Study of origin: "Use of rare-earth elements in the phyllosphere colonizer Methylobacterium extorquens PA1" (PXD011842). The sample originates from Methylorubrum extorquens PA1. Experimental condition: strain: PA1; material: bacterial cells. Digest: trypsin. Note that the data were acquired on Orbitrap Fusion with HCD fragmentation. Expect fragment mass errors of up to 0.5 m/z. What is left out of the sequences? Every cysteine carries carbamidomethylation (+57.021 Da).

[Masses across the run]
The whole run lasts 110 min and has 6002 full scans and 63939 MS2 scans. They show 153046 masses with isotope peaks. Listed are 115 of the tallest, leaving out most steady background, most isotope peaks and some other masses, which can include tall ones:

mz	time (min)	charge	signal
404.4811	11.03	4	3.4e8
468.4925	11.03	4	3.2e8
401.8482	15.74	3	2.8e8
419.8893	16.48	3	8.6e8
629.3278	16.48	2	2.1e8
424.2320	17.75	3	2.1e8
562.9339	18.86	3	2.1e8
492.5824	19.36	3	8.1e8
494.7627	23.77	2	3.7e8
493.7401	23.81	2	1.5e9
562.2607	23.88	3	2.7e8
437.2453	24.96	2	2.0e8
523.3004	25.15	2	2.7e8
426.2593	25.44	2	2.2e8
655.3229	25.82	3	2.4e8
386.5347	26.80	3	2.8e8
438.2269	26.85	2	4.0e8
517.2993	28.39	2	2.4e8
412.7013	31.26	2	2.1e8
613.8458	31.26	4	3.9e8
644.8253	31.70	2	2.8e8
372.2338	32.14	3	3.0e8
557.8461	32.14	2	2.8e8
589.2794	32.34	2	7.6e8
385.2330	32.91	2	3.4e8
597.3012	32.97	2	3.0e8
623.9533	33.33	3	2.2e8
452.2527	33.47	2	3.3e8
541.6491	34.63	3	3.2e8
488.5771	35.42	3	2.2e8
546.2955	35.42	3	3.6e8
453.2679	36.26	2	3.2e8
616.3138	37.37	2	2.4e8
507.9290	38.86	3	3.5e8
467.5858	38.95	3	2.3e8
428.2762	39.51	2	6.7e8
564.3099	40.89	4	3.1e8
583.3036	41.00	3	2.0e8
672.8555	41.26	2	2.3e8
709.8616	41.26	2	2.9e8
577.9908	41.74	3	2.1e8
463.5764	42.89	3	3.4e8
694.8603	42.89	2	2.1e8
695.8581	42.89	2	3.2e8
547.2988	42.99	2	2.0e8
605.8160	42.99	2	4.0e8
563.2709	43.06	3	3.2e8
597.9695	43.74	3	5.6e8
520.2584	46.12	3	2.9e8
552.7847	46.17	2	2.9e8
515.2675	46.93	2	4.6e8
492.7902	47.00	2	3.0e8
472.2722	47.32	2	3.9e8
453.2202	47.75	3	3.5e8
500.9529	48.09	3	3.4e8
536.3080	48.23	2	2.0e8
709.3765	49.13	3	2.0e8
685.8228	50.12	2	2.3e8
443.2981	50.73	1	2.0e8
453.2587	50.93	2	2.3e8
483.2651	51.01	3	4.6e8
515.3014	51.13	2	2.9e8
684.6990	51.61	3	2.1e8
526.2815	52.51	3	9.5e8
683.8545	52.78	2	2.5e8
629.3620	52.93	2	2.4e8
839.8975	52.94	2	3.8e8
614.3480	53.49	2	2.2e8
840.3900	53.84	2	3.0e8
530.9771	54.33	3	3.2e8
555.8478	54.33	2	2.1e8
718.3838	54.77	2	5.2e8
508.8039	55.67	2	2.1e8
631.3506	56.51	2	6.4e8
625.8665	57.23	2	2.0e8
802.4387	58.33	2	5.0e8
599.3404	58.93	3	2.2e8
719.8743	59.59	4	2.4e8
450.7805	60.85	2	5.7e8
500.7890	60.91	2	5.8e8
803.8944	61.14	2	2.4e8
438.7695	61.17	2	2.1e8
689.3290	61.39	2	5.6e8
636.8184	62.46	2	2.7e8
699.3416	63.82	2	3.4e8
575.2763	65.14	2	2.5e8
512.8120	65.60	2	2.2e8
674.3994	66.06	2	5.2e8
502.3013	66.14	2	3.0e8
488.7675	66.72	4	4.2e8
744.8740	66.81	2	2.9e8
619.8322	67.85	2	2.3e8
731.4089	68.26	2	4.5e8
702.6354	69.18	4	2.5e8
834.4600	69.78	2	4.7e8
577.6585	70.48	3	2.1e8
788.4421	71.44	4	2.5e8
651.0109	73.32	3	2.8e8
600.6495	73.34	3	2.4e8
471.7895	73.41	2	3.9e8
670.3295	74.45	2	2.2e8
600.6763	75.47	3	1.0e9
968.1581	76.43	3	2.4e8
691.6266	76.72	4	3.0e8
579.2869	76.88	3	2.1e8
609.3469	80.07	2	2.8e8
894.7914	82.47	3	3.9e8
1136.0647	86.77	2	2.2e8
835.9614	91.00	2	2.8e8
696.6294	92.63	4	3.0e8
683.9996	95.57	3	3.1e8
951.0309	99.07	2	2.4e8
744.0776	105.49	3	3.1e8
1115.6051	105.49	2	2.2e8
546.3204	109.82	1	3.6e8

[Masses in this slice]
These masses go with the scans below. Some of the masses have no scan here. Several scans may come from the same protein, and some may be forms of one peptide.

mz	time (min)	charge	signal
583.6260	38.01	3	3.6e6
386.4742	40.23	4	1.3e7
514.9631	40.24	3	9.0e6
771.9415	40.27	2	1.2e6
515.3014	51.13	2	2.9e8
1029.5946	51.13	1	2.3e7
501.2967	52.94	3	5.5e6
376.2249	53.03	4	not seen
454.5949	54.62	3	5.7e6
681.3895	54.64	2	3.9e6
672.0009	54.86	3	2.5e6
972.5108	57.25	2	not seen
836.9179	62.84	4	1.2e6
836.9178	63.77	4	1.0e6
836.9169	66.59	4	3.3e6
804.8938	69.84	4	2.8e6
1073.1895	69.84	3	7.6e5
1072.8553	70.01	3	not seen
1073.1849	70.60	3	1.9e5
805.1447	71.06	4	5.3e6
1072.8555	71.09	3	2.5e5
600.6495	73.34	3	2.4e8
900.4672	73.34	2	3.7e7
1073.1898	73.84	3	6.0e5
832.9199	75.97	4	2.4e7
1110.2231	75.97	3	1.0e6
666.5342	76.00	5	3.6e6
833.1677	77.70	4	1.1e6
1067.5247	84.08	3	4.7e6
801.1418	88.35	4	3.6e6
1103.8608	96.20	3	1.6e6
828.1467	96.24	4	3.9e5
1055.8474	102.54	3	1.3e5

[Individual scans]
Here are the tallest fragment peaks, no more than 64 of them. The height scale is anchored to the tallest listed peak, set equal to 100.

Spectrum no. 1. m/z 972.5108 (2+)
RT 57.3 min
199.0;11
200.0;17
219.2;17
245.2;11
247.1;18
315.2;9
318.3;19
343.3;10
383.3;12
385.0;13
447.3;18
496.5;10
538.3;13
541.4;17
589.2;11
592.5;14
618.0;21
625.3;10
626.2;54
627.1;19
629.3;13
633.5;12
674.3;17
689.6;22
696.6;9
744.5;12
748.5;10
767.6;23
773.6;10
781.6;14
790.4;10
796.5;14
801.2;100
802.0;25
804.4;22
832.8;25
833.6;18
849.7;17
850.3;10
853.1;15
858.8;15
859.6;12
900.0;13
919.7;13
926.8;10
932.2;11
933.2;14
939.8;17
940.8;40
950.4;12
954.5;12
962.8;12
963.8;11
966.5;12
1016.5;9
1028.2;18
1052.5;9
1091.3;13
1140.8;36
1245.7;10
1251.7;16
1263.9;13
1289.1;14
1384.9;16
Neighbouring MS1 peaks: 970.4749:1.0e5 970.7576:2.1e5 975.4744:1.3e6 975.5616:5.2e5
Matches:
- M[Oxidation]VAELEDPYILIHEKK: 0.99
From: Chaperonin GroEL (groEL, A0A1S1NYT7, Methylorubrum extorquens)
Peaks accounted for: 541.4 = y4; 767.6 = y6; 1140.8 = y9; 1384.9 = y11; 849.7 = y14++; 247.1 = b2; 318.3 = b3; 447.3 = b4; 804.4 = b7; 219.2 = a2

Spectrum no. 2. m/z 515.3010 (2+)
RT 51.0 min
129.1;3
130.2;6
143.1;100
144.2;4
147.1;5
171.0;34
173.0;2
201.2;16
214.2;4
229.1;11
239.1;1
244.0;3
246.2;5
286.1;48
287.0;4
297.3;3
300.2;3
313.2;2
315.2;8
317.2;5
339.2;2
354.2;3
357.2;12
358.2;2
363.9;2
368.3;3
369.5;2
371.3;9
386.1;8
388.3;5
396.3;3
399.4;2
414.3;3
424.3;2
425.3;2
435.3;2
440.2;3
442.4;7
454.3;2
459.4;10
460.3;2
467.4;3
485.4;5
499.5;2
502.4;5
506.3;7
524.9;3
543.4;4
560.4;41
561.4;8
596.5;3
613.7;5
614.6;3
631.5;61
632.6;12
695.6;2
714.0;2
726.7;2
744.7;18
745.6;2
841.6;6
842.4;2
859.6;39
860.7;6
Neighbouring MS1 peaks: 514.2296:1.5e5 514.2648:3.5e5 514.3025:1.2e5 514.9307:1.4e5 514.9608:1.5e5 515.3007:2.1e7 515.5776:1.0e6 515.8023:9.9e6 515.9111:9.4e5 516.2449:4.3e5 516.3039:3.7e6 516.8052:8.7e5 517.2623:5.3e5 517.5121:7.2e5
Matches:
- GIDLATAAAVK: 0.99
From: Chaperonin GroEL (groEL, A0A1S1NYT7, Methylorubrum extorquens)
Peaks accounted for: 147.1 = y1; 246.2 = y2; 317.2 = y3; 388.3 = y4; 459.4 = y5; 560.4 = y6; 631.5 = y7; 744.7 = y8; 859.6 = y9; 171.0 = b2; 286.1 = b3; 399.4 = b4; 129.1 = y1-H2O; 130.2 = y1-NH3; 229.1 = y2-NH3; 300.2 = y3-NH3; 841.6 = y9-H2O; 695.6 = b8-H2O; 143.1 = a2; 371.3 = a4 or y4-NH3; 460.3 = y5 13C; 561.4 = y6 13C; 632.6 = y7 13C; 745.6 = y8 13C; 842.4 = y9-H2O 13C; 860.7 = y9 13C

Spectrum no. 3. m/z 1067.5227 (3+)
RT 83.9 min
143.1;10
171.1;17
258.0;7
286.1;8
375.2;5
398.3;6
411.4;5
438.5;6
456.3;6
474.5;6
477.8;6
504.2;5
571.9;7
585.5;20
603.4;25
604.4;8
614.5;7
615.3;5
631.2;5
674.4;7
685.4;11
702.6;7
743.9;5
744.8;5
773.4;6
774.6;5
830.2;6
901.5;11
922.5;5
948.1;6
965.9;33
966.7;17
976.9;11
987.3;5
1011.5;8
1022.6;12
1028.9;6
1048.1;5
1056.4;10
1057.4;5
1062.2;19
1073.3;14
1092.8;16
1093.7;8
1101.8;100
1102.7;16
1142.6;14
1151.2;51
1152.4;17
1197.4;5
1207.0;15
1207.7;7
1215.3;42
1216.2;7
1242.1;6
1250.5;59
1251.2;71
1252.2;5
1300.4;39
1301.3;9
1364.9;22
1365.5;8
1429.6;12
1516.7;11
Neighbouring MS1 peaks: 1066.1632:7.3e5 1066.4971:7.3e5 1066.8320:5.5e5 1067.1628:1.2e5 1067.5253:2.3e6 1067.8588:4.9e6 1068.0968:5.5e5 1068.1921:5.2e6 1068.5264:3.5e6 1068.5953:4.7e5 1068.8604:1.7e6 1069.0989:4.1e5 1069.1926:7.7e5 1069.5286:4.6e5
Matches:
- VASSEEVAQVGTISANGDKEIGEMIAHAMQK: 0.90
From: Chaperonin GroEL (groEL, A0A1S1NYT7, Methylorubrum extorquens)
Peaks accounted for: 614.5 = y5; 685.4 = y6; 965.9 = y18++; 1250.5 = y24++; 171.1 = b2; 603.4 = b6; 773.4 = b8; 901.5 = b9; 987.3 = b20++; 456.3 = b5-H2O; 674.4 = a7; 604.4 = b6 13C

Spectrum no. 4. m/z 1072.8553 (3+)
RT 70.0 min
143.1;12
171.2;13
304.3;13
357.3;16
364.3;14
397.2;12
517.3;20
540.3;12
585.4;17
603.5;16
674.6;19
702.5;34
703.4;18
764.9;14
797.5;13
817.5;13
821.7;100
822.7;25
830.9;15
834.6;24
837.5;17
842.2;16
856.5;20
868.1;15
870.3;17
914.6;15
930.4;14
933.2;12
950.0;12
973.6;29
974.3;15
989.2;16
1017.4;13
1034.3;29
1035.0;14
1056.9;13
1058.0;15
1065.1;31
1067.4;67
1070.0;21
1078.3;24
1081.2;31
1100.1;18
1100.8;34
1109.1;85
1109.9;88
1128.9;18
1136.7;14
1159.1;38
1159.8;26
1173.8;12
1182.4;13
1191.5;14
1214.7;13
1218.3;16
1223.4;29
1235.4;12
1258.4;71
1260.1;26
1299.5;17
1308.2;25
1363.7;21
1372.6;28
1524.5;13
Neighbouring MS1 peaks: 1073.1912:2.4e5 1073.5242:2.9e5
Matches:
- VASSEEVAQVGTISANGDKEIGEMIAHAM[Oxidation]QK: 0.45
- VASSEEVAQVGTISANGDKEIGEM[Oxidation]IAHAMQK: 0.40
From: Chaperonin GroEL (groEL, A0A1S1NYT7, Methylorubrum extorquens)
Peaks accounted for, taking the likeliest candidate: 837.5 = y15++; 930.4 = y17++; 973.6 = y18++; 1109.1 = y21++; 1372.6 = y26++; 171.2 = b2; 702.5 = b7; 1136.7 = b23++; 797.5 = y7-NH3; 1100.1 = y21-H2O++; 585.4 = b6-H2O; 143.1 = a2; 1258.4 = y24++ or b25++; 703.4 = b7 13C

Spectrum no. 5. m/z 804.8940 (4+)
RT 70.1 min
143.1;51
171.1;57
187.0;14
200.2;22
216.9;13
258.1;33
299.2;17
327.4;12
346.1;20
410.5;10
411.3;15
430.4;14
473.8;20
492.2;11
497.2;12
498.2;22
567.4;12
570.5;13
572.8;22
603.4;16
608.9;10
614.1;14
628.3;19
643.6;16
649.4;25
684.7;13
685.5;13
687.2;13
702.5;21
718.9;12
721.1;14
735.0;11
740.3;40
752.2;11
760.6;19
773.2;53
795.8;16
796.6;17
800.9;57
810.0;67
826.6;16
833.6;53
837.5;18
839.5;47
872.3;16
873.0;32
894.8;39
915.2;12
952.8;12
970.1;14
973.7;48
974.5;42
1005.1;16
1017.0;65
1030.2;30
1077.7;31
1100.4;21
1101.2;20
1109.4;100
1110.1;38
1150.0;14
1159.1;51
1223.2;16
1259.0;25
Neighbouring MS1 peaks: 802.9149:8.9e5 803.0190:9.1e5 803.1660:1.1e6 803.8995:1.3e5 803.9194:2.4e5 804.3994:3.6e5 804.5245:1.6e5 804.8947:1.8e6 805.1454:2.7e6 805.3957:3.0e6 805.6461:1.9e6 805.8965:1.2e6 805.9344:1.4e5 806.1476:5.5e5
Compared with scan 3, the neutral mass is about 16.00 Da heavier. Shared peaks include scan 3's b2, b6, b8 and y5. Moved by the same mass, divided by the ion's charge: scan 3's y18++ to 973.7.
Matches:
- VASSEEVAQVGTISANGDKEIGEM[Oxidation]IAHAMQK: 0.85
- VASSEEVAQVGTISANGDKEIGEMIAHAM[Oxidation]QK: 0.10
From: Chaperonin GroEL (groEL, A0A1S1NYT7, Methylorubrum extorquens)
Peaks accounted for, taking the likeliest candidate: 614.1 = y5; 837.5 = y15++; 894.8 = y16++; 973.7 = y18++; 649.4 = y18+++; 1030.2 = y19++; 1109.4 = y21++; 872.3 = y25+++; 915.2 = y26+++; 171.1 = b2; 258.1 = b3; 603.4 = b6; 773.2 = b8; 143.1 = a2; 687.2 = y19+++ or y12++

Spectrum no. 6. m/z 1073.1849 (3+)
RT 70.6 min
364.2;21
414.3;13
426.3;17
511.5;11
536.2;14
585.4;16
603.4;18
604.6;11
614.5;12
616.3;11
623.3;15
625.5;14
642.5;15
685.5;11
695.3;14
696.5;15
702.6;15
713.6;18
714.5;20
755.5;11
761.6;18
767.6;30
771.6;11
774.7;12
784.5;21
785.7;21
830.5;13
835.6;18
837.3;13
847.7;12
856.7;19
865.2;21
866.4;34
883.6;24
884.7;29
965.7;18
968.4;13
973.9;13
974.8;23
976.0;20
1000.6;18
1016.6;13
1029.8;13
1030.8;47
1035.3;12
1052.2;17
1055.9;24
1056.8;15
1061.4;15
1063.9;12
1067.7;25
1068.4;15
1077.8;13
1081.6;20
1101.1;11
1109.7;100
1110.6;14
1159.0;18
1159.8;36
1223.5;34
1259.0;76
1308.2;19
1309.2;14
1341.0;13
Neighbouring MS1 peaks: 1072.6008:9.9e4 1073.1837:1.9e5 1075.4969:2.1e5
Against scan 5, the neutral mass is about 0.99 Da heavier. Shared peaks include scan 5's b6, y5, y15++, y18++ and y21++.
Matches:
- VASSEEVAQVGTISAN[Deamidated]GDKEIGEM[Oxidation]IAHAMQK: 0.70
- VASSEEVAQVGTISAN[Deamidated]GDKEIGEMIAHAM[Oxidation]QK: 0.05
From: Chaperonin GroEL (groEL, A0A1S1NYT7, Methylorubrum extorquens), if the peptide is right
Peaks accounted for, taking the likeliest candidate: 614.5 = y5; 685.5 = y6; 837.3 = y15++; 973.9 = y18++; 1030.8 = y19++; 1109.7 = y21++; 1223.5 = y23++; 1259.0 = y24++; 1308.2 = y25++; 603.4 = b6; 1000.6 = b10

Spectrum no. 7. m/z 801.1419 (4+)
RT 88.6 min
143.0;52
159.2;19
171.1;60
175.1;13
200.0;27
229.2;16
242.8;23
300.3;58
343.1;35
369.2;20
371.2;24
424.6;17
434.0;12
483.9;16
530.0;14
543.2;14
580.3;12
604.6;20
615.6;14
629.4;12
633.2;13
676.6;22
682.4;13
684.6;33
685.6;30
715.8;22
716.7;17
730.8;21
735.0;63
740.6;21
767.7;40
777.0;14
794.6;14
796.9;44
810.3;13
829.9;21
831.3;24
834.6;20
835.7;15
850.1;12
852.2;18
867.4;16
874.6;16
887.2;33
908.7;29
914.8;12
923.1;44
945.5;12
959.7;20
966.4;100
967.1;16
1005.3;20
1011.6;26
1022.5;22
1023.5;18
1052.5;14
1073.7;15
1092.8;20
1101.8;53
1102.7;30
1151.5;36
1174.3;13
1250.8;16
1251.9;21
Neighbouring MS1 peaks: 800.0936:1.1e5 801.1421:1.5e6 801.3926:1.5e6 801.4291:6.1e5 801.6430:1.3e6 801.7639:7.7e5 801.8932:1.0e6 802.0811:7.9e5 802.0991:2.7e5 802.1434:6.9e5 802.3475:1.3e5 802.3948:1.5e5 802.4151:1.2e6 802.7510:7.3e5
Matches:
- VASSEEVAQVGTISAN[Deamidated]GDKEIGEMIAHAMQK: 0.45
- VASSEEVAQVGTISANGDKEIGEMIAHAMQ[Deamidated]K: 0.25
From: Chaperonin GroEL (groEL, A0A1S1NYT7, Methylorubrum extorquens), if the peptide is right
Peaks accounted for, taking the likeliest candidate: 343.1 = y6++; 530.0 = y9++; 887.2 = y16++; 966.4 = y18++; 1022.5 = y19++; 1101.8 = y21++; 735.0 = y21+++; 1151.5 = y22++; 767.7 = y22+++; 867.4 = y25+++; 171.1 = b2; 850.1 = b18-H2O++; 143.0 = a2; 715.8 = b15++ or y20+++; 796.9 = precursor-H2O++++

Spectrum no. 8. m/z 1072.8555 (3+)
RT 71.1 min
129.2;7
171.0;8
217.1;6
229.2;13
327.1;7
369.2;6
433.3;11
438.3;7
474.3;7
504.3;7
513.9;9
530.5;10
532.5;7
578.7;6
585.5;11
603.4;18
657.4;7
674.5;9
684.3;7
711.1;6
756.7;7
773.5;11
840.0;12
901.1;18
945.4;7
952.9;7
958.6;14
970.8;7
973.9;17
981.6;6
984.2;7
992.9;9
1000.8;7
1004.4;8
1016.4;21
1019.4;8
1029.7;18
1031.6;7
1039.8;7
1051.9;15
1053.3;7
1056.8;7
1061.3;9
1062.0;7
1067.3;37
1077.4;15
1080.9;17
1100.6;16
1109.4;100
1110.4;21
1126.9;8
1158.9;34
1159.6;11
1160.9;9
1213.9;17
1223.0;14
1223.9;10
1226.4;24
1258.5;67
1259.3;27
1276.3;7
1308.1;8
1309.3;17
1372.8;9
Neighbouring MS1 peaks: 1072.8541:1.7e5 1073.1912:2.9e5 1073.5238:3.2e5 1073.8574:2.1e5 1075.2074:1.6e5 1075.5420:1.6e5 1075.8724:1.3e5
Same neutral mass as scan 5, in a different charge state. A modification may sit on another residue here, which would move the fragments between the two sites. The peaks in common include that scan's b2, b6, b8, y18++ and y21++.
Matches:
- VASSEEVAQVGTISANGDKEIGEMIAHAM[Oxidation]QK: 0.55
- VASSEEVAQVGTISANGDKEIGEM[Oxidation]IAHAMQK: 0.35
From: Chaperonin GroEL (groEL, A0A1S1NYT7, Methylorubrum extorquens)
Peaks accounted for, taking the likeliest candidate: 945.4 = y8; 973.9 = y18++; 1080.9 = y20++; 1109.4 = y21++; 1158.9 = y22++; 1223.0 = y23++; 1258.5 = y24++; 1308.1 = y25++; 958.6 = y27+++; 1016.4 = y29+++; 171.0 = b2; 474.3 = b5; 603.4 = b6; 773.5 = b8; 1000.8 = b10; 129.2 = y1-H2O; 1213.9 = y23-H2O++; 585.5 = b6-H2O; 674.5 = a7; 1067.3 = precursor-H2O+++

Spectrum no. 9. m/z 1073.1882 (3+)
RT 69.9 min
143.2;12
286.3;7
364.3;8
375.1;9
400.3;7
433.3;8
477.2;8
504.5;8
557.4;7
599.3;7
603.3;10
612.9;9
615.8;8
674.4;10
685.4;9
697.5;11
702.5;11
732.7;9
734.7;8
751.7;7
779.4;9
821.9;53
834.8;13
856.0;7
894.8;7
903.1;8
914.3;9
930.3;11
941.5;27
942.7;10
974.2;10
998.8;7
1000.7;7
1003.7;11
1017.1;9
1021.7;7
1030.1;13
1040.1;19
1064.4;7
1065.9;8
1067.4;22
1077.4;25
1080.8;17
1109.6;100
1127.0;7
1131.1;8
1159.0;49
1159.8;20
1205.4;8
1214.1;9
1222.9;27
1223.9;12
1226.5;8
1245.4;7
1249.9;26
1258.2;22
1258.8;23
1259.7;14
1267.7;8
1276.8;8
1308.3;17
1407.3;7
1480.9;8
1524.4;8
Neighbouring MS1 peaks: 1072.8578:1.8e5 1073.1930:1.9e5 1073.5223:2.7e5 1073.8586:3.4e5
Matches:
- VASSEEVAQVGTISAN[Deamidated]GDKEIGEMIAHAM[Oxidation]QK: 0.25
- VASSEEVAQVGTISANGDKEIGEM[Oxidation]IAHAMQ[Deamidated]K: 0.05
- VASSEEVAQVGTISANGDKEIGEMIAHAM[Oxidation]Q[Deamidated]K: 0.05
From: Chaperonin GroEL (groEL, A0A1S1NYT7, Methylorubrum extorquens), if the peptide is right
Peaks accounted for, taking the likeliest candidate: 894.8 = y16++; 930.3 = y17++; 974.2 = y18++; 1080.8 = y20++; 1109.6 = y21++; 1159.0 = y22++; 1222.9 = y23++; 1258.8 = y24++; 1308.3 = y25++; 1480.9 = y28++; 1524.4 = y29++; 603.3 = b6; 702.5 = b7; 1000.7 = b10; 1226.5 = y11-H2O; 1021.7 = y19-H2O++; 1214.1 = y23-H2O++; 143.2 = a2; 674.4 = a7; 1067.4 = precursor-H2O+++

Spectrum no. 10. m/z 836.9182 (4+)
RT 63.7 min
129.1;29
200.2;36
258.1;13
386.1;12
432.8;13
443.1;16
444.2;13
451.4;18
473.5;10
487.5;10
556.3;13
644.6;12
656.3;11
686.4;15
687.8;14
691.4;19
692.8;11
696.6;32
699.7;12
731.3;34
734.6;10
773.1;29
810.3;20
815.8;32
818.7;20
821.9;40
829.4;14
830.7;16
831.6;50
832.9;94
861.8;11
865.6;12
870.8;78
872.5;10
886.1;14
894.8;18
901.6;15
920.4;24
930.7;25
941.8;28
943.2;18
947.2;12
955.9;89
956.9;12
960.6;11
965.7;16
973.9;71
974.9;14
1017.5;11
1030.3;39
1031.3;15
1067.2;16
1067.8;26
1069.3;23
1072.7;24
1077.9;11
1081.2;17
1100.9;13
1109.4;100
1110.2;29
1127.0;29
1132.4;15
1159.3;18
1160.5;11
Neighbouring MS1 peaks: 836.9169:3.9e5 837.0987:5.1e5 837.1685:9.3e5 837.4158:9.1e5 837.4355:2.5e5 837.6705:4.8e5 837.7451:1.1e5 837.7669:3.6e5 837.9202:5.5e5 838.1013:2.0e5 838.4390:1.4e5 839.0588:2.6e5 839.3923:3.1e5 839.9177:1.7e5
Matches:
- KVASSEEVAQVGTISANGDKEIGEM[Oxidation]IAHAMQK: 0.45
- KVASSEEVAQVGTISANGDKEIGEMIAHAM[Oxidation]QK: 0.40
From: Chaperonin GroEL (groEL, A0A1S1NYT7, Methylorubrum extorquens)
Peaks accounted for, taking the likeliest candidate: 894.8 = y16++; 973.9 = y18++; 1030.3 = y19++; 1109.4 = y21++; 815.8 = y23+++; 386.1 = b4; 731.3 = b7; 901.6 = b9; 451.4 = b9++; 129.1 = y1-H2O; 258.1 = y2-NH3; 200.2 = a2; 473.5 = y8++ or b5

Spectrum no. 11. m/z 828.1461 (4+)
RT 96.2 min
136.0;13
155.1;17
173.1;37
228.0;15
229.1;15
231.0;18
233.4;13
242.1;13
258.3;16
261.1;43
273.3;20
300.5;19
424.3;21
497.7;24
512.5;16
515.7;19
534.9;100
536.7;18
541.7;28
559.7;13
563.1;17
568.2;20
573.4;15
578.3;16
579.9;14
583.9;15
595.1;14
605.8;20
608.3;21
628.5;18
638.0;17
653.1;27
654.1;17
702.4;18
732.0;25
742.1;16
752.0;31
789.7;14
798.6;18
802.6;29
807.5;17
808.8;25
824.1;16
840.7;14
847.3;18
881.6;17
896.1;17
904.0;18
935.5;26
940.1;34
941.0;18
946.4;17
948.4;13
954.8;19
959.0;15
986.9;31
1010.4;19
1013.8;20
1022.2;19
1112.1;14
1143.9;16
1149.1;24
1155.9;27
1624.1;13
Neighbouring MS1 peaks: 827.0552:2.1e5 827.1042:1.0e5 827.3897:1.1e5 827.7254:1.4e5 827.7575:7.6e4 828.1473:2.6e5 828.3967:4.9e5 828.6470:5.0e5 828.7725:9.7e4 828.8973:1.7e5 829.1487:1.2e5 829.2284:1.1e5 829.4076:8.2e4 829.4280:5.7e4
Matches:
- TAETELDVVEGMQFDRGYLSPYFVTNAEK: 0.90
From: Chaperonin GroEL (groEL, A0A1S1NYT7, Methylorubrum extorquens)
Peaks accounted for: 808.8 = y7; 534.9 = y9++; 1155.9 = y10; 742.1 = y19+++; 173.1 = b2; 940.1 = b17++; 824.1 = precursor-H2O++++

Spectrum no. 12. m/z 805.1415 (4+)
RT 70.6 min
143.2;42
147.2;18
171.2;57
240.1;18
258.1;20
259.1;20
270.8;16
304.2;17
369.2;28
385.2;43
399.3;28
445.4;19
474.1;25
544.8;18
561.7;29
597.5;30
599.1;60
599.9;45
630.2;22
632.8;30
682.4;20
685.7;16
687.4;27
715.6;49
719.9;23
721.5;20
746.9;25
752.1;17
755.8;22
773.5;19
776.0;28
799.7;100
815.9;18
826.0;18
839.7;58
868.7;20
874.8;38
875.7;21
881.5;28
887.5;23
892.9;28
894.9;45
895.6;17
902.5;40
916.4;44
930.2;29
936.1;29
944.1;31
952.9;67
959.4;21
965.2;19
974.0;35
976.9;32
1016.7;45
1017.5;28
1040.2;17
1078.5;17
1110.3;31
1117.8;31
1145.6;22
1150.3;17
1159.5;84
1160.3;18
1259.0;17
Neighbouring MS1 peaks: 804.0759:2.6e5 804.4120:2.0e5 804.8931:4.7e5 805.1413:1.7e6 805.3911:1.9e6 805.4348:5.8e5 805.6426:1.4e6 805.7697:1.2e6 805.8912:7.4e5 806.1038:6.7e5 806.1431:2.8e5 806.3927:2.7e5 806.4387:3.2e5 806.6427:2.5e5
Relative to scan 5, this peptide measures about 0.99 Da heavier. Shared peaks include that scan's b2, b3, y16++ and y18++.
Matches:
- VASSEEVAQVGTISAN[Deamidated]GDKEIGEM[Oxidation]IAHAMQK: 0.70
- VASSEEVAQVGTISANGDKEIGEM[Oxidation]IAHAMQ[Deamidated]K: 0.15
- VASSEEVAQVGTISANGDKEIGEMIAHAM[Oxidation]Q[Deamidated]K: 0.10
From: Chaperonin GroEL (groEL, A0A1S1NYT7, Methylorubrum extorquens)
Peaks accounted for, taking the likeliest candidate: 147.2 = y1; 894.9 = y16++; 974.0 = y18++; 1159.5 = y22++; 815.9 = y23+++; 839.7 = y24+++; 1016.7 = y29+++; 171.2 = b2; 258.1 = b3; 474.1 = b5; 715.6 = b15++; 965.2 = y18-H2O++; 240.1 = b3-H2O; 143.2 = a2; 687.4 = y12++ or y19+++

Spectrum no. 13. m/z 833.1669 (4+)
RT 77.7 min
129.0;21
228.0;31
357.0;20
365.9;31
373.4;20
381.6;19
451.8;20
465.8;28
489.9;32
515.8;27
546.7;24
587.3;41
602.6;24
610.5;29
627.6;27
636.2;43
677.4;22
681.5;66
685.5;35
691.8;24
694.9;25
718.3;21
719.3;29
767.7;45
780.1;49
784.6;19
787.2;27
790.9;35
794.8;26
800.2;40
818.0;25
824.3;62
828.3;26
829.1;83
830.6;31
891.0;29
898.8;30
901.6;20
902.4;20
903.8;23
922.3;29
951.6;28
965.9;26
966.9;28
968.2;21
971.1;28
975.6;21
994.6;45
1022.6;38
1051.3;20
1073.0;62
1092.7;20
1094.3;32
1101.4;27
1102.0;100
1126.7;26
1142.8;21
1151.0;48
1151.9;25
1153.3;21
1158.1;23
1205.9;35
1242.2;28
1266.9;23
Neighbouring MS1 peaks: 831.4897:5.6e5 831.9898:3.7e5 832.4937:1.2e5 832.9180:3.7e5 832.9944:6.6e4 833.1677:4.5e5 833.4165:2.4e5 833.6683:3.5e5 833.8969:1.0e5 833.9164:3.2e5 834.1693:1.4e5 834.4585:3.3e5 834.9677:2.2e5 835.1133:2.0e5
Matches:
- KVASSEEVAQVGTISAN[Deamidated]GDKEIGEMIAHAMQK: 0.98
From: Chaperonin GroEL (groEL, A0A1S1NYT7, Methylorubrum extorquens)
Peaks accounted for: 685.5 = y6; 965.9 = y18++; 1022.6 = y19++; 1073.0 = y20++; 1151.0 = y22++; 602.6 = b6; 830.6 = b8; 901.6 = b9; 1266.9 = b25++; 1092.7 = y21-H2O++; 829.1 = precursor-H2O++++

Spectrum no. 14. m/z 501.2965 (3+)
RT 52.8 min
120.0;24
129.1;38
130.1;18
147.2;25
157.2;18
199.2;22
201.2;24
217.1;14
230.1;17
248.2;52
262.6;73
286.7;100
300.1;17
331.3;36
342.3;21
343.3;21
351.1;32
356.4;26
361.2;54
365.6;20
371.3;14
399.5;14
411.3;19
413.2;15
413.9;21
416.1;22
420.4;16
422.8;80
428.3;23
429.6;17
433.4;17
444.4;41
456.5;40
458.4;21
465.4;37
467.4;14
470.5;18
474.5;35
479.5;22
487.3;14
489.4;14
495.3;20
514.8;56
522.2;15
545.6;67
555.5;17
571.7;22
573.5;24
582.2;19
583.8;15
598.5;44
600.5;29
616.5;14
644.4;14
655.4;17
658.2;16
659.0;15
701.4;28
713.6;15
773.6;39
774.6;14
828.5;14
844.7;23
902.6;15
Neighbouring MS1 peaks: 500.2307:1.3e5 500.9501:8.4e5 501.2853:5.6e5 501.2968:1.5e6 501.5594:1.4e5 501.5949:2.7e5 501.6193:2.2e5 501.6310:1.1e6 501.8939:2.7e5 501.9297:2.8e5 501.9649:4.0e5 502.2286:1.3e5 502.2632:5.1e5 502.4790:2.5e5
Matches:
- RKAMLEDIAILTK: 0.99
From: Chaperonin GroEL (groEL, A0A1S1NYT7, Methylorubrum extorquens)
Peaks accounted for: 147.2 = y1; 248.2 = y2; 361.2 = y3; 474.5 = y4; 545.6 = y5; 773.6 = y7; 902.6 = y8; 356.4 = b3; 487.3 = b4; 600.5 = b5; 365.6 = b6++; 844.7 = b7; 422.8 = b7++; 479.5 = b8++; 514.8 = b9++; 571.7 = b10++; 129.1 = a1 or y1-H2O; 470.5 = b8-H2O++ or b4-NH3; 774.6 = y7 13C

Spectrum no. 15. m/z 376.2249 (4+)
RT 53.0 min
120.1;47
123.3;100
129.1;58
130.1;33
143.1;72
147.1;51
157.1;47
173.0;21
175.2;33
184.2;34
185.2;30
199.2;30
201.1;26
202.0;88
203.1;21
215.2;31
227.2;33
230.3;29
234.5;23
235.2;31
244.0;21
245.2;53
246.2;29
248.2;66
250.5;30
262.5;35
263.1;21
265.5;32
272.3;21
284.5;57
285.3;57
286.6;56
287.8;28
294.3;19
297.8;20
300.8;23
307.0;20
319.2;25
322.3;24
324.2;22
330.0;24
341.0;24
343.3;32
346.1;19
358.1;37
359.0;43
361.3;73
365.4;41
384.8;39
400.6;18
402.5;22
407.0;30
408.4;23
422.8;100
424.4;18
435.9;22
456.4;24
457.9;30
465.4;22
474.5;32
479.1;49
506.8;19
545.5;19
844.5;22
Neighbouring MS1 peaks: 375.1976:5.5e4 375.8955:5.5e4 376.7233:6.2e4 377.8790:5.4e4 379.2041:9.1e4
Same neutral mass as scan 14, in a different charge state and at about the same time. The peaks in common include scan 14's b6++, b7, b7++, y1, y2, y3, y4 and y5.
Matches:
- RKAMLEDIAILTK: 0.99
From: Chaperonin GroEL (groEL, A0A1S1NYT7, Methylorubrum extorquens)
Peaks accounted for: 147.1 = y1; 248.2 = y2; 361.3 = y3; 474.5 = y4; 545.5 = y5; 330.0 = y6++; 143.1 = b2++; 300.8 = b5++; 365.4 = b6++; 844.5 = b7; 422.8 = b7++; 456.4 = y4-H2O; 129.1 = a1 or y1-H2O; 244.0 = b6+++ or b4++

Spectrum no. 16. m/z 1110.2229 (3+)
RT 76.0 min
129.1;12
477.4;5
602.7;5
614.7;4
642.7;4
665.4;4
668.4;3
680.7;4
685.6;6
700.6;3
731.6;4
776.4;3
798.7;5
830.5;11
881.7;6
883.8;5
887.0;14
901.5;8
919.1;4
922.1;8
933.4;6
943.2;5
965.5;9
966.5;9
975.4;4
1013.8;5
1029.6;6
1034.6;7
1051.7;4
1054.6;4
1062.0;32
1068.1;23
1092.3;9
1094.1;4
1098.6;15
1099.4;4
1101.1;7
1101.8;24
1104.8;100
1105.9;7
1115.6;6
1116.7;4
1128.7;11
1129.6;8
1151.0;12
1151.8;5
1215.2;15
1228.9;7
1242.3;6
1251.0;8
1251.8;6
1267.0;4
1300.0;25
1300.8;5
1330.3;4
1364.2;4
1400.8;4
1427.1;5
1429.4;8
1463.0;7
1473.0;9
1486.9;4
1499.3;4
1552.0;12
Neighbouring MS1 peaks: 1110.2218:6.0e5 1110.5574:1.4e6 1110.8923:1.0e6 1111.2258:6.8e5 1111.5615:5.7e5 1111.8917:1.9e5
Against scan 13, the neutral mass is about 0.99 Da lighter. Shared peaks include scan 13's b8, b9, y6, y18++ and y22++.
Matches:
- KVASSEEVAQVGTISANGDKEIGEMIAHAMQK: 0.90
From: Chaperonin GroEL (groEL, A0A1S1NYT7, Methylorubrum extorquens)
Peaks accounted for: 477.4 = y4; 685.6 = y6; 798.7 = y7; 1115.6 = y10; 1228.9 = y11; 922.1 = y17++; 965.5 = y18++; 1101.1 = y21++; 1151.0 = y22++; 1300.0 = y25++; 1364.2 = y26++; 731.6 = b7; 830.5 = b8; 901.5 = b9; 1029.6 = b10; 1128.7 = b11; 700.6 = b14++; 1486.9 = b15; 1427.1 = b28++; 1062.0 = b31+++; 129.1 = y1-H2O; 668.4 = y6-NH3; 1092.3 = y21-H2O++; 1098.6 = y10-NH3 or b22-H2O++; 1116.7 = y10 13C; 1129.6 = b11 13C

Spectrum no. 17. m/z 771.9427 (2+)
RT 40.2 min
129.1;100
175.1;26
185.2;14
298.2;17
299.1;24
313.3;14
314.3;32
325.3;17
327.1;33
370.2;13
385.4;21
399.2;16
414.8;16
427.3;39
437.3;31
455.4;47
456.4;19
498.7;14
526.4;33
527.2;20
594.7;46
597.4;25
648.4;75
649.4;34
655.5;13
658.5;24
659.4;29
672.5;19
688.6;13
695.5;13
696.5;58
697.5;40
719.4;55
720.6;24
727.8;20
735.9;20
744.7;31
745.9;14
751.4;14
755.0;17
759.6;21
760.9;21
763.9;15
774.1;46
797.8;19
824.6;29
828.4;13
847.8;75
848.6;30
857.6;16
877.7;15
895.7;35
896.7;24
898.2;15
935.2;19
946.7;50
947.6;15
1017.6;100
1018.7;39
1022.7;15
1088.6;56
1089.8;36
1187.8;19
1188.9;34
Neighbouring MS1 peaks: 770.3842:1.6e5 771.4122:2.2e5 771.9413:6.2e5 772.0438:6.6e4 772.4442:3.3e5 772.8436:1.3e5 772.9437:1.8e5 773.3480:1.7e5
Matches:
- GGLKVAAVKAPGFGDR: 0.99
From: Chaperonin GroEL (groEL, A0A1S1NYT7, Methylorubrum extorquens)
Peaks accounted for: 175.1 = y1; 648.4 = y6; 719.4 = y7; 946.7 = y9; 1017.6 = y10; 1088.6 = y11; 1187.8 = y12; 594.7 = y12++; 658.5 = y13++; 455.4 = b5; 526.4 = b6; 597.4 = b7; 696.5 = b8; 824.6 = b9; 895.7 = b10; 437.3 = b5-H2O; 877.7 = b10-H2O; 456.4 = b5 13C; 649.4 = y6 13C; 720.6 = y7 13C; 896.7 = b10 13C; 947.6 = y9 13C; 1018.7 = y10 13C

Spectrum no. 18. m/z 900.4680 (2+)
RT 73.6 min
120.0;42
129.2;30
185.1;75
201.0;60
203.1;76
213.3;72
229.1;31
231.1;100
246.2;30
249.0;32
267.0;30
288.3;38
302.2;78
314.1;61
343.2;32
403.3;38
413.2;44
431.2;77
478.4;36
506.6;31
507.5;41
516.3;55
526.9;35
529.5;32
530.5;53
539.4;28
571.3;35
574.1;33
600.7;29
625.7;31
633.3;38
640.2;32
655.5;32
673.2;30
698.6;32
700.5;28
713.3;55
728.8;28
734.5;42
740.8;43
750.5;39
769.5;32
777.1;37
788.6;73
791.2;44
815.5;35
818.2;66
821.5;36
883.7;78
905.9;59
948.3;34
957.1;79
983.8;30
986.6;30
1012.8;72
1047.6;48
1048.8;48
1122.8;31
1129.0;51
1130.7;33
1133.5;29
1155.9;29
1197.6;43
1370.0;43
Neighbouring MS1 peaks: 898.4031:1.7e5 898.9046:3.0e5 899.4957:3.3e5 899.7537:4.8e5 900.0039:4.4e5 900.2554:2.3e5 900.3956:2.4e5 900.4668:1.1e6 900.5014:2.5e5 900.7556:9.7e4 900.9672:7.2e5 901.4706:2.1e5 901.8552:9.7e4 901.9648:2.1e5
Matches:
- MVAELEDPYILIHEK: 0.99
From: Chaperonin GroEL (groEL, A0A1S1NYT7, Methylorubrum extorquens)
Peaks accounted for: 1012.8 = y8; 1370.0 = y11; 231.1 = b2; 302.2 = b3; 431.2 = b4; 788.6 = b7; 1048.8 = b9; 129.2 = y1-H2O; 213.3 = b2-H2O; 655.5 = b6-H2O; 203.1 = a2; 413.2 = y3 or b4-H2O

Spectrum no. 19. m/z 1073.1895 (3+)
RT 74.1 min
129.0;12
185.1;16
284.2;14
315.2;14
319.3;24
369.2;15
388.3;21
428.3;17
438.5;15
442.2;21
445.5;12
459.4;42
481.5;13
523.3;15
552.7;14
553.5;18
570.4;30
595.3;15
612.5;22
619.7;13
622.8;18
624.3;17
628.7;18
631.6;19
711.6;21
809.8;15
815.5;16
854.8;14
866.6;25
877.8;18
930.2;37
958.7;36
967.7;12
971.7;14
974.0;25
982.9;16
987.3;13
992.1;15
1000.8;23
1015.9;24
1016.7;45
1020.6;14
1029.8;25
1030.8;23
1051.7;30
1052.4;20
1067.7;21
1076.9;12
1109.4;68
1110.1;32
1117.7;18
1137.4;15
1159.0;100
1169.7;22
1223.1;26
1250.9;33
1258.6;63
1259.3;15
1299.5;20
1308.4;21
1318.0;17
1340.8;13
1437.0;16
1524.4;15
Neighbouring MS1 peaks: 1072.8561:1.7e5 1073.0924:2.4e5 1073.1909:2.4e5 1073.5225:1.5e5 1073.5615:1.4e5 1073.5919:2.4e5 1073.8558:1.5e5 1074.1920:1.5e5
Matches: not identified

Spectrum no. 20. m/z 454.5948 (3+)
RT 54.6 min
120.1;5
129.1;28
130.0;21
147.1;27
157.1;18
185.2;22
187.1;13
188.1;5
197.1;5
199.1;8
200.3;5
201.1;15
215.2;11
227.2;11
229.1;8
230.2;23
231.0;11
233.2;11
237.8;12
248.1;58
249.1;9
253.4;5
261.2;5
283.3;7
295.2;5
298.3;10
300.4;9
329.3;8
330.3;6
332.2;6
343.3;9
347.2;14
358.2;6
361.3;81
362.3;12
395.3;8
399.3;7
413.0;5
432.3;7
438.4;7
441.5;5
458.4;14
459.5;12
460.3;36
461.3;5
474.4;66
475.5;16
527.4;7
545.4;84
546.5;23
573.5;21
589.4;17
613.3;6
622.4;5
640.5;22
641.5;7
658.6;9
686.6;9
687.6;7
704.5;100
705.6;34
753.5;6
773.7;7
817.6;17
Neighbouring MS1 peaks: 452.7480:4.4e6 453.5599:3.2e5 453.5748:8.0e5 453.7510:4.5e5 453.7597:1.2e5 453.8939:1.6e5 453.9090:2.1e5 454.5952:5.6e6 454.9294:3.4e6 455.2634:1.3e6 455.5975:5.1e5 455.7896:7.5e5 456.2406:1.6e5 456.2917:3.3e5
Relative to scan 14, the neutral mass is about 140.11 Da lighter. Shared peaks include that scan's y1, y2, y3, y4, y5 and y7. Shifted by that mass: that scan's b4 to 347.2 (b3 here), b5 to 460.3 (b4 here), b7 to 704.5 (b6 here).
Matches:
- KAM[Oxidation]LEDIAILTK: 0.99
From: Chaperonin GroEL (groEL, A0A1S1NYT7, Methylorubrum extorquens)
Peaks accounted for: 147.1 = y1; 248.1 = y2; 361.3 = y3; 474.4 = y4; 237.8 = y4++; 545.4 = y5; 658.6 = y6; 773.7 = y7; 347.2 = b3; 460.3 = b4; 589.4 = b5; 704.5 = b6; 129.1 = y1-H2O; 230.2 = y2-H2O; 343.3 = y3-H2O; 527.4 = y5-H2O; 640.5 = y6-H2O; 362.3 = y3 13C; 461.3 = b4 13C; 475.5 = y4 13C; 546.5 = y5 13C; 705.6 = b6 13C

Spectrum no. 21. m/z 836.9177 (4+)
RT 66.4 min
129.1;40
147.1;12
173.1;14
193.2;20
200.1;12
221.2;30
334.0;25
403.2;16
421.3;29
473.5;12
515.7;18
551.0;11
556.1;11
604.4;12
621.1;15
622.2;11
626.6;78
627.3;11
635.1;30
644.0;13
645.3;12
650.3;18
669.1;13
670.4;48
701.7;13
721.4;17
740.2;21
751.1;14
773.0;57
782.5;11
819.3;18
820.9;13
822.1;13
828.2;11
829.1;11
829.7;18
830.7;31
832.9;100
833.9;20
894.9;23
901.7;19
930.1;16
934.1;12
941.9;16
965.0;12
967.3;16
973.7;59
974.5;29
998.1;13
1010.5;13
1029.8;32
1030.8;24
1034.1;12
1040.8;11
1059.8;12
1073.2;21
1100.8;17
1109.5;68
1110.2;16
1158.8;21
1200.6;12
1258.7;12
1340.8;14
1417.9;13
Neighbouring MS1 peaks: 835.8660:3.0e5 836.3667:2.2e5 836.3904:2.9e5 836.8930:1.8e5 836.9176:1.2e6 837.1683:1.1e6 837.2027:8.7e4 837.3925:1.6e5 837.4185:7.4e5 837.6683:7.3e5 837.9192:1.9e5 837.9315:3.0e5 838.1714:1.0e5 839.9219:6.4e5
Relative to scan 16, this peptide measures about 15.99 Da heavier. Shared peaks include scan 16's b8, b9 and b10. Moved by the same mass, divided by the ion's charge: that scan's y6 to 701.7, y17++ to 930.1, y18++ to 973.7, y21++ to 1109.5, y22++ to 1158.8.
Matches:
- KVASSEEVAQVGTISANGDKEIGEMIAHAM[Oxidation]QK: 0.80
- KVASSEEVAQVGTISANGDKEIGEM[Oxidation]IAHAMQK: 0.10
From: Chaperonin GroEL (groEL, A0A1S1NYT7, Methylorubrum extorquens)
Peaks accounted for, taking the likeliest candidate: 147.1 = y1; 701.7 = y6; 894.9 = y16++; 930.1 = y17++; 973.7 = y18++; 1109.5 = y21++; 1158.8 = y22++; 773.0 = y22+++; 1073.2 = y31+++; 473.5 = b5; 830.7 = b8; 901.7 = b9; 1029.8 = b10; 515.7 = b10++; 1200.6 = b24++; 129.1 = y1-H2O; 1417.9 = b28-H2O++; 832.9 = precursor-H2O++++; 1030.8 = b10 13C

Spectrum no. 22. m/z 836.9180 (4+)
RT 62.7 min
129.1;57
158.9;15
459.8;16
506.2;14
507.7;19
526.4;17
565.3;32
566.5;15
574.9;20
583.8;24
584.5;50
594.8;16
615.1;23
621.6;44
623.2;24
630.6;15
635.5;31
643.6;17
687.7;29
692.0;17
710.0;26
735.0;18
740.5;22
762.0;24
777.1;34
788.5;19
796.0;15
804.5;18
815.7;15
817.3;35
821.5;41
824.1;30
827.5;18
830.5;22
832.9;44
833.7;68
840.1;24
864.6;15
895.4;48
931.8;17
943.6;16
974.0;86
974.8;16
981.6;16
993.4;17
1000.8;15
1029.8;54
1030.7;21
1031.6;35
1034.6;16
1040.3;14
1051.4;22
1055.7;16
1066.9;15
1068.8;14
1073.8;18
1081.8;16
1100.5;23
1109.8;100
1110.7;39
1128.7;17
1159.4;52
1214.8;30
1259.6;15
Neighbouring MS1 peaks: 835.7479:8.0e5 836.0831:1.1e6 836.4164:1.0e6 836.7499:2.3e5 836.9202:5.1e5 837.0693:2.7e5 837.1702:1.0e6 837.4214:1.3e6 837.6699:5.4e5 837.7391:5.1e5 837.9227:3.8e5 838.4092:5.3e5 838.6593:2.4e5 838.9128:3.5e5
Matches:
- KVASSEEVAQVGTISANGDKEIGEMIAHAM[Oxidation]QK: 0.80
- KVASSEEVAQVGTISANGDKEIGEM[Oxidation]IAHAMQK: 0.10
From: Chaperonin GroEL (groEL, A0A1S1NYT7, Methylorubrum extorquens)
Peaks accounted for, taking the likeliest candidate: 815.7 = y23+++; 830.5 = b8; 1128.7 = b11; 1051.4 = b21++; 129.1 = y1-H2O; 827.5 = b17-H2O++; 1029.8 = y19++ or b10

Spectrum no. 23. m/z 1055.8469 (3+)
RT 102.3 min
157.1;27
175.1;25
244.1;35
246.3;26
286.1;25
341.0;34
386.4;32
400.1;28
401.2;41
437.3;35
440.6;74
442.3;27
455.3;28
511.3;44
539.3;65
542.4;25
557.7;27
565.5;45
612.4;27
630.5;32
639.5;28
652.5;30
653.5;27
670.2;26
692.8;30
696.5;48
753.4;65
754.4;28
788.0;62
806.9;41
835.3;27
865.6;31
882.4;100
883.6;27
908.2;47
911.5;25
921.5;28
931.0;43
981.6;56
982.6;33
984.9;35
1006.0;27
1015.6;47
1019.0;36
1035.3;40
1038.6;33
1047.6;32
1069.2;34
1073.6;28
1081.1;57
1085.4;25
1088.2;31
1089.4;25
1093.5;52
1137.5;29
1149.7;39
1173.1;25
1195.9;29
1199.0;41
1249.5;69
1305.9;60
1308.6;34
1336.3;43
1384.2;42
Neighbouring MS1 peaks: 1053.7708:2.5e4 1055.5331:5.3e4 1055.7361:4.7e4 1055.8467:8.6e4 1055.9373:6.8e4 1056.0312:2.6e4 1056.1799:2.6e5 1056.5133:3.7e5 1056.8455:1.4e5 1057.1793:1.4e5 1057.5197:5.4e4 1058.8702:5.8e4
Matches:
- VGNEGVITVEEAKTAETELDVVEGMQFDR: 0.99
From: Chaperonin GroEL (groEL, A0A1S1NYT7, Methylorubrum extorquens)
Peaks accounted for: 175.1 = y1; 437.3 = y3; 565.5 = y4; 696.5 = y5; 753.4 = y6; 882.4 = y7; 981.6 = y8; 1195.9 = y10; 1308.6 = y11; 984.9 = y17++; 1199.0 = y21++; 1249.5 = y22++; 1305.9 = y23++; 157.1 = b2; 400.1 = b4; 1093.5 = b21++; 911.5 = y16-H2O++; 754.4 = y6 13C; 883.6 = y7 13C; 982.6 = y8 13C

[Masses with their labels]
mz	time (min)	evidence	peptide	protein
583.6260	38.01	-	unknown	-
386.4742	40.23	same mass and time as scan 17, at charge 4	GGLKVAAVKAPGFGDR	groEL
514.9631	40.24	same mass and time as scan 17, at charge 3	GGLKVAAVKAPGFGDR	groEL
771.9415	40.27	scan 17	GGLKVAAVKAPGFGDR	groEL
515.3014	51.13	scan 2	GIDLATAAAVK	groEL
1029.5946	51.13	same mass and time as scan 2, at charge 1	GIDLATAAAVK	groEL
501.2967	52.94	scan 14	RKAMLEDIAILTK	groEL
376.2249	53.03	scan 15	RKAMLEDIAILTK	groEL
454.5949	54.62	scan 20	KAM[Oxidation]LEDIAILTK	groEL
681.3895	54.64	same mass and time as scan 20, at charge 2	KAM[Oxidation]LEDIAILTK	groEL
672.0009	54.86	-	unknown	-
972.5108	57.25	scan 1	M[Oxidation]VAELEDPYILIHEKK	groEL
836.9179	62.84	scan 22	KVASSEEVAQVGTISANGDKEIGEMIAHAM[Oxidation]QK (site uncertain)	groEL
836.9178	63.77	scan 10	KVASSEEVAQVGTISANGDKEIGEM[Oxidation]IAHAMQK (site uncertain)	groEL
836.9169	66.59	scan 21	KVASSEEVAQVGTISANGDKEIGEMIAHAM[Oxidation]QK (site uncertain)	groEL
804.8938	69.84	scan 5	VASSEEVAQVGTISANGDKEIGEM[Oxidation]IAHAMQK (site uncertain)	groEL
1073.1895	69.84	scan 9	VASSEEVAQVGTISAN[Deamidated]GDKEIGEMIAHAM[Oxidation]QK (only a guess)	groEL, if the peptide is right
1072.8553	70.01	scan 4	VASSEEVAQVGTISANGDKEIGEMIAHAM[Oxidation]QK (site uncertain)	groEL
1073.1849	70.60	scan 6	VASSEEVAQVGTISAN[Deamidated]GDKEIGEM[Oxidation]IAHAMQK (uncertain)	groEL, if the peptide is right
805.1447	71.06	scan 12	VASSEEVAQVGTISAN[Deamidated]GDKEIGEM[Oxidation]IAHAMQK (site uncertain)	groEL
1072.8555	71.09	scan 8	VASSEEVAQVGTISANGDKEIGEMIAHAM[Oxidation]QK (site uncertain)	groEL
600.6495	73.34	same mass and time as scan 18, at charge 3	MVAELEDPYILIHEK	groEL
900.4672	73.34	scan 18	MVAELEDPYILIHEK	groEL
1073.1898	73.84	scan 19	unknown	-
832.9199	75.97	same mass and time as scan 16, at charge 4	KVASSEEVAQVGTISANGDKEIGEMIAHAMQK	groEL
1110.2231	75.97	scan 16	KVASSEEVAQVGTISANGDKEIGEMIAHAMQK	groEL
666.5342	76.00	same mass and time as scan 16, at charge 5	KVASSEEVAQVGTISANGDKEIGEMIAHAMQK	groEL
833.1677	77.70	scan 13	KVASSEEVAQVGTISAN[Deamidated]GDKEIGEMIAHAMQK	groEL
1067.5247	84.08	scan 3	VASSEEVAQVGTISANGDKEIGEMIAHAMQK	groEL
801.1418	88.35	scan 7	VASSEEVAQVGTISAN[Deamidated]GDKEIGEMIAHAMQK (only a guess)	groEL, if the peptide is right
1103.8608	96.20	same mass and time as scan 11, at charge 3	TAETELDVVEGMQFDRGYLSPYFVTNAEK	groEL
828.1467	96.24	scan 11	TAETELDVVEGMQFDRGYLSPYFVTNAEK	groEL
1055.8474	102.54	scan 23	VGNEGVITVEEAKTAETELDVVEGMQFDR	groEL

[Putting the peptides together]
- Scans 1, 2, 3, 4, 5, 8, 10, 11, 12, 13, 14, 15, 16, 17, 18, 20, 21, 22 and 23: 10 peptides of Chaperonin GroEL (groEL, A0A1S1NYT7, Methylorubrum extorquens). These scans cover residues 119-129, 137-226 and 269-297 of its 546 residues. Scans 6, 7 and 9 may belong here too.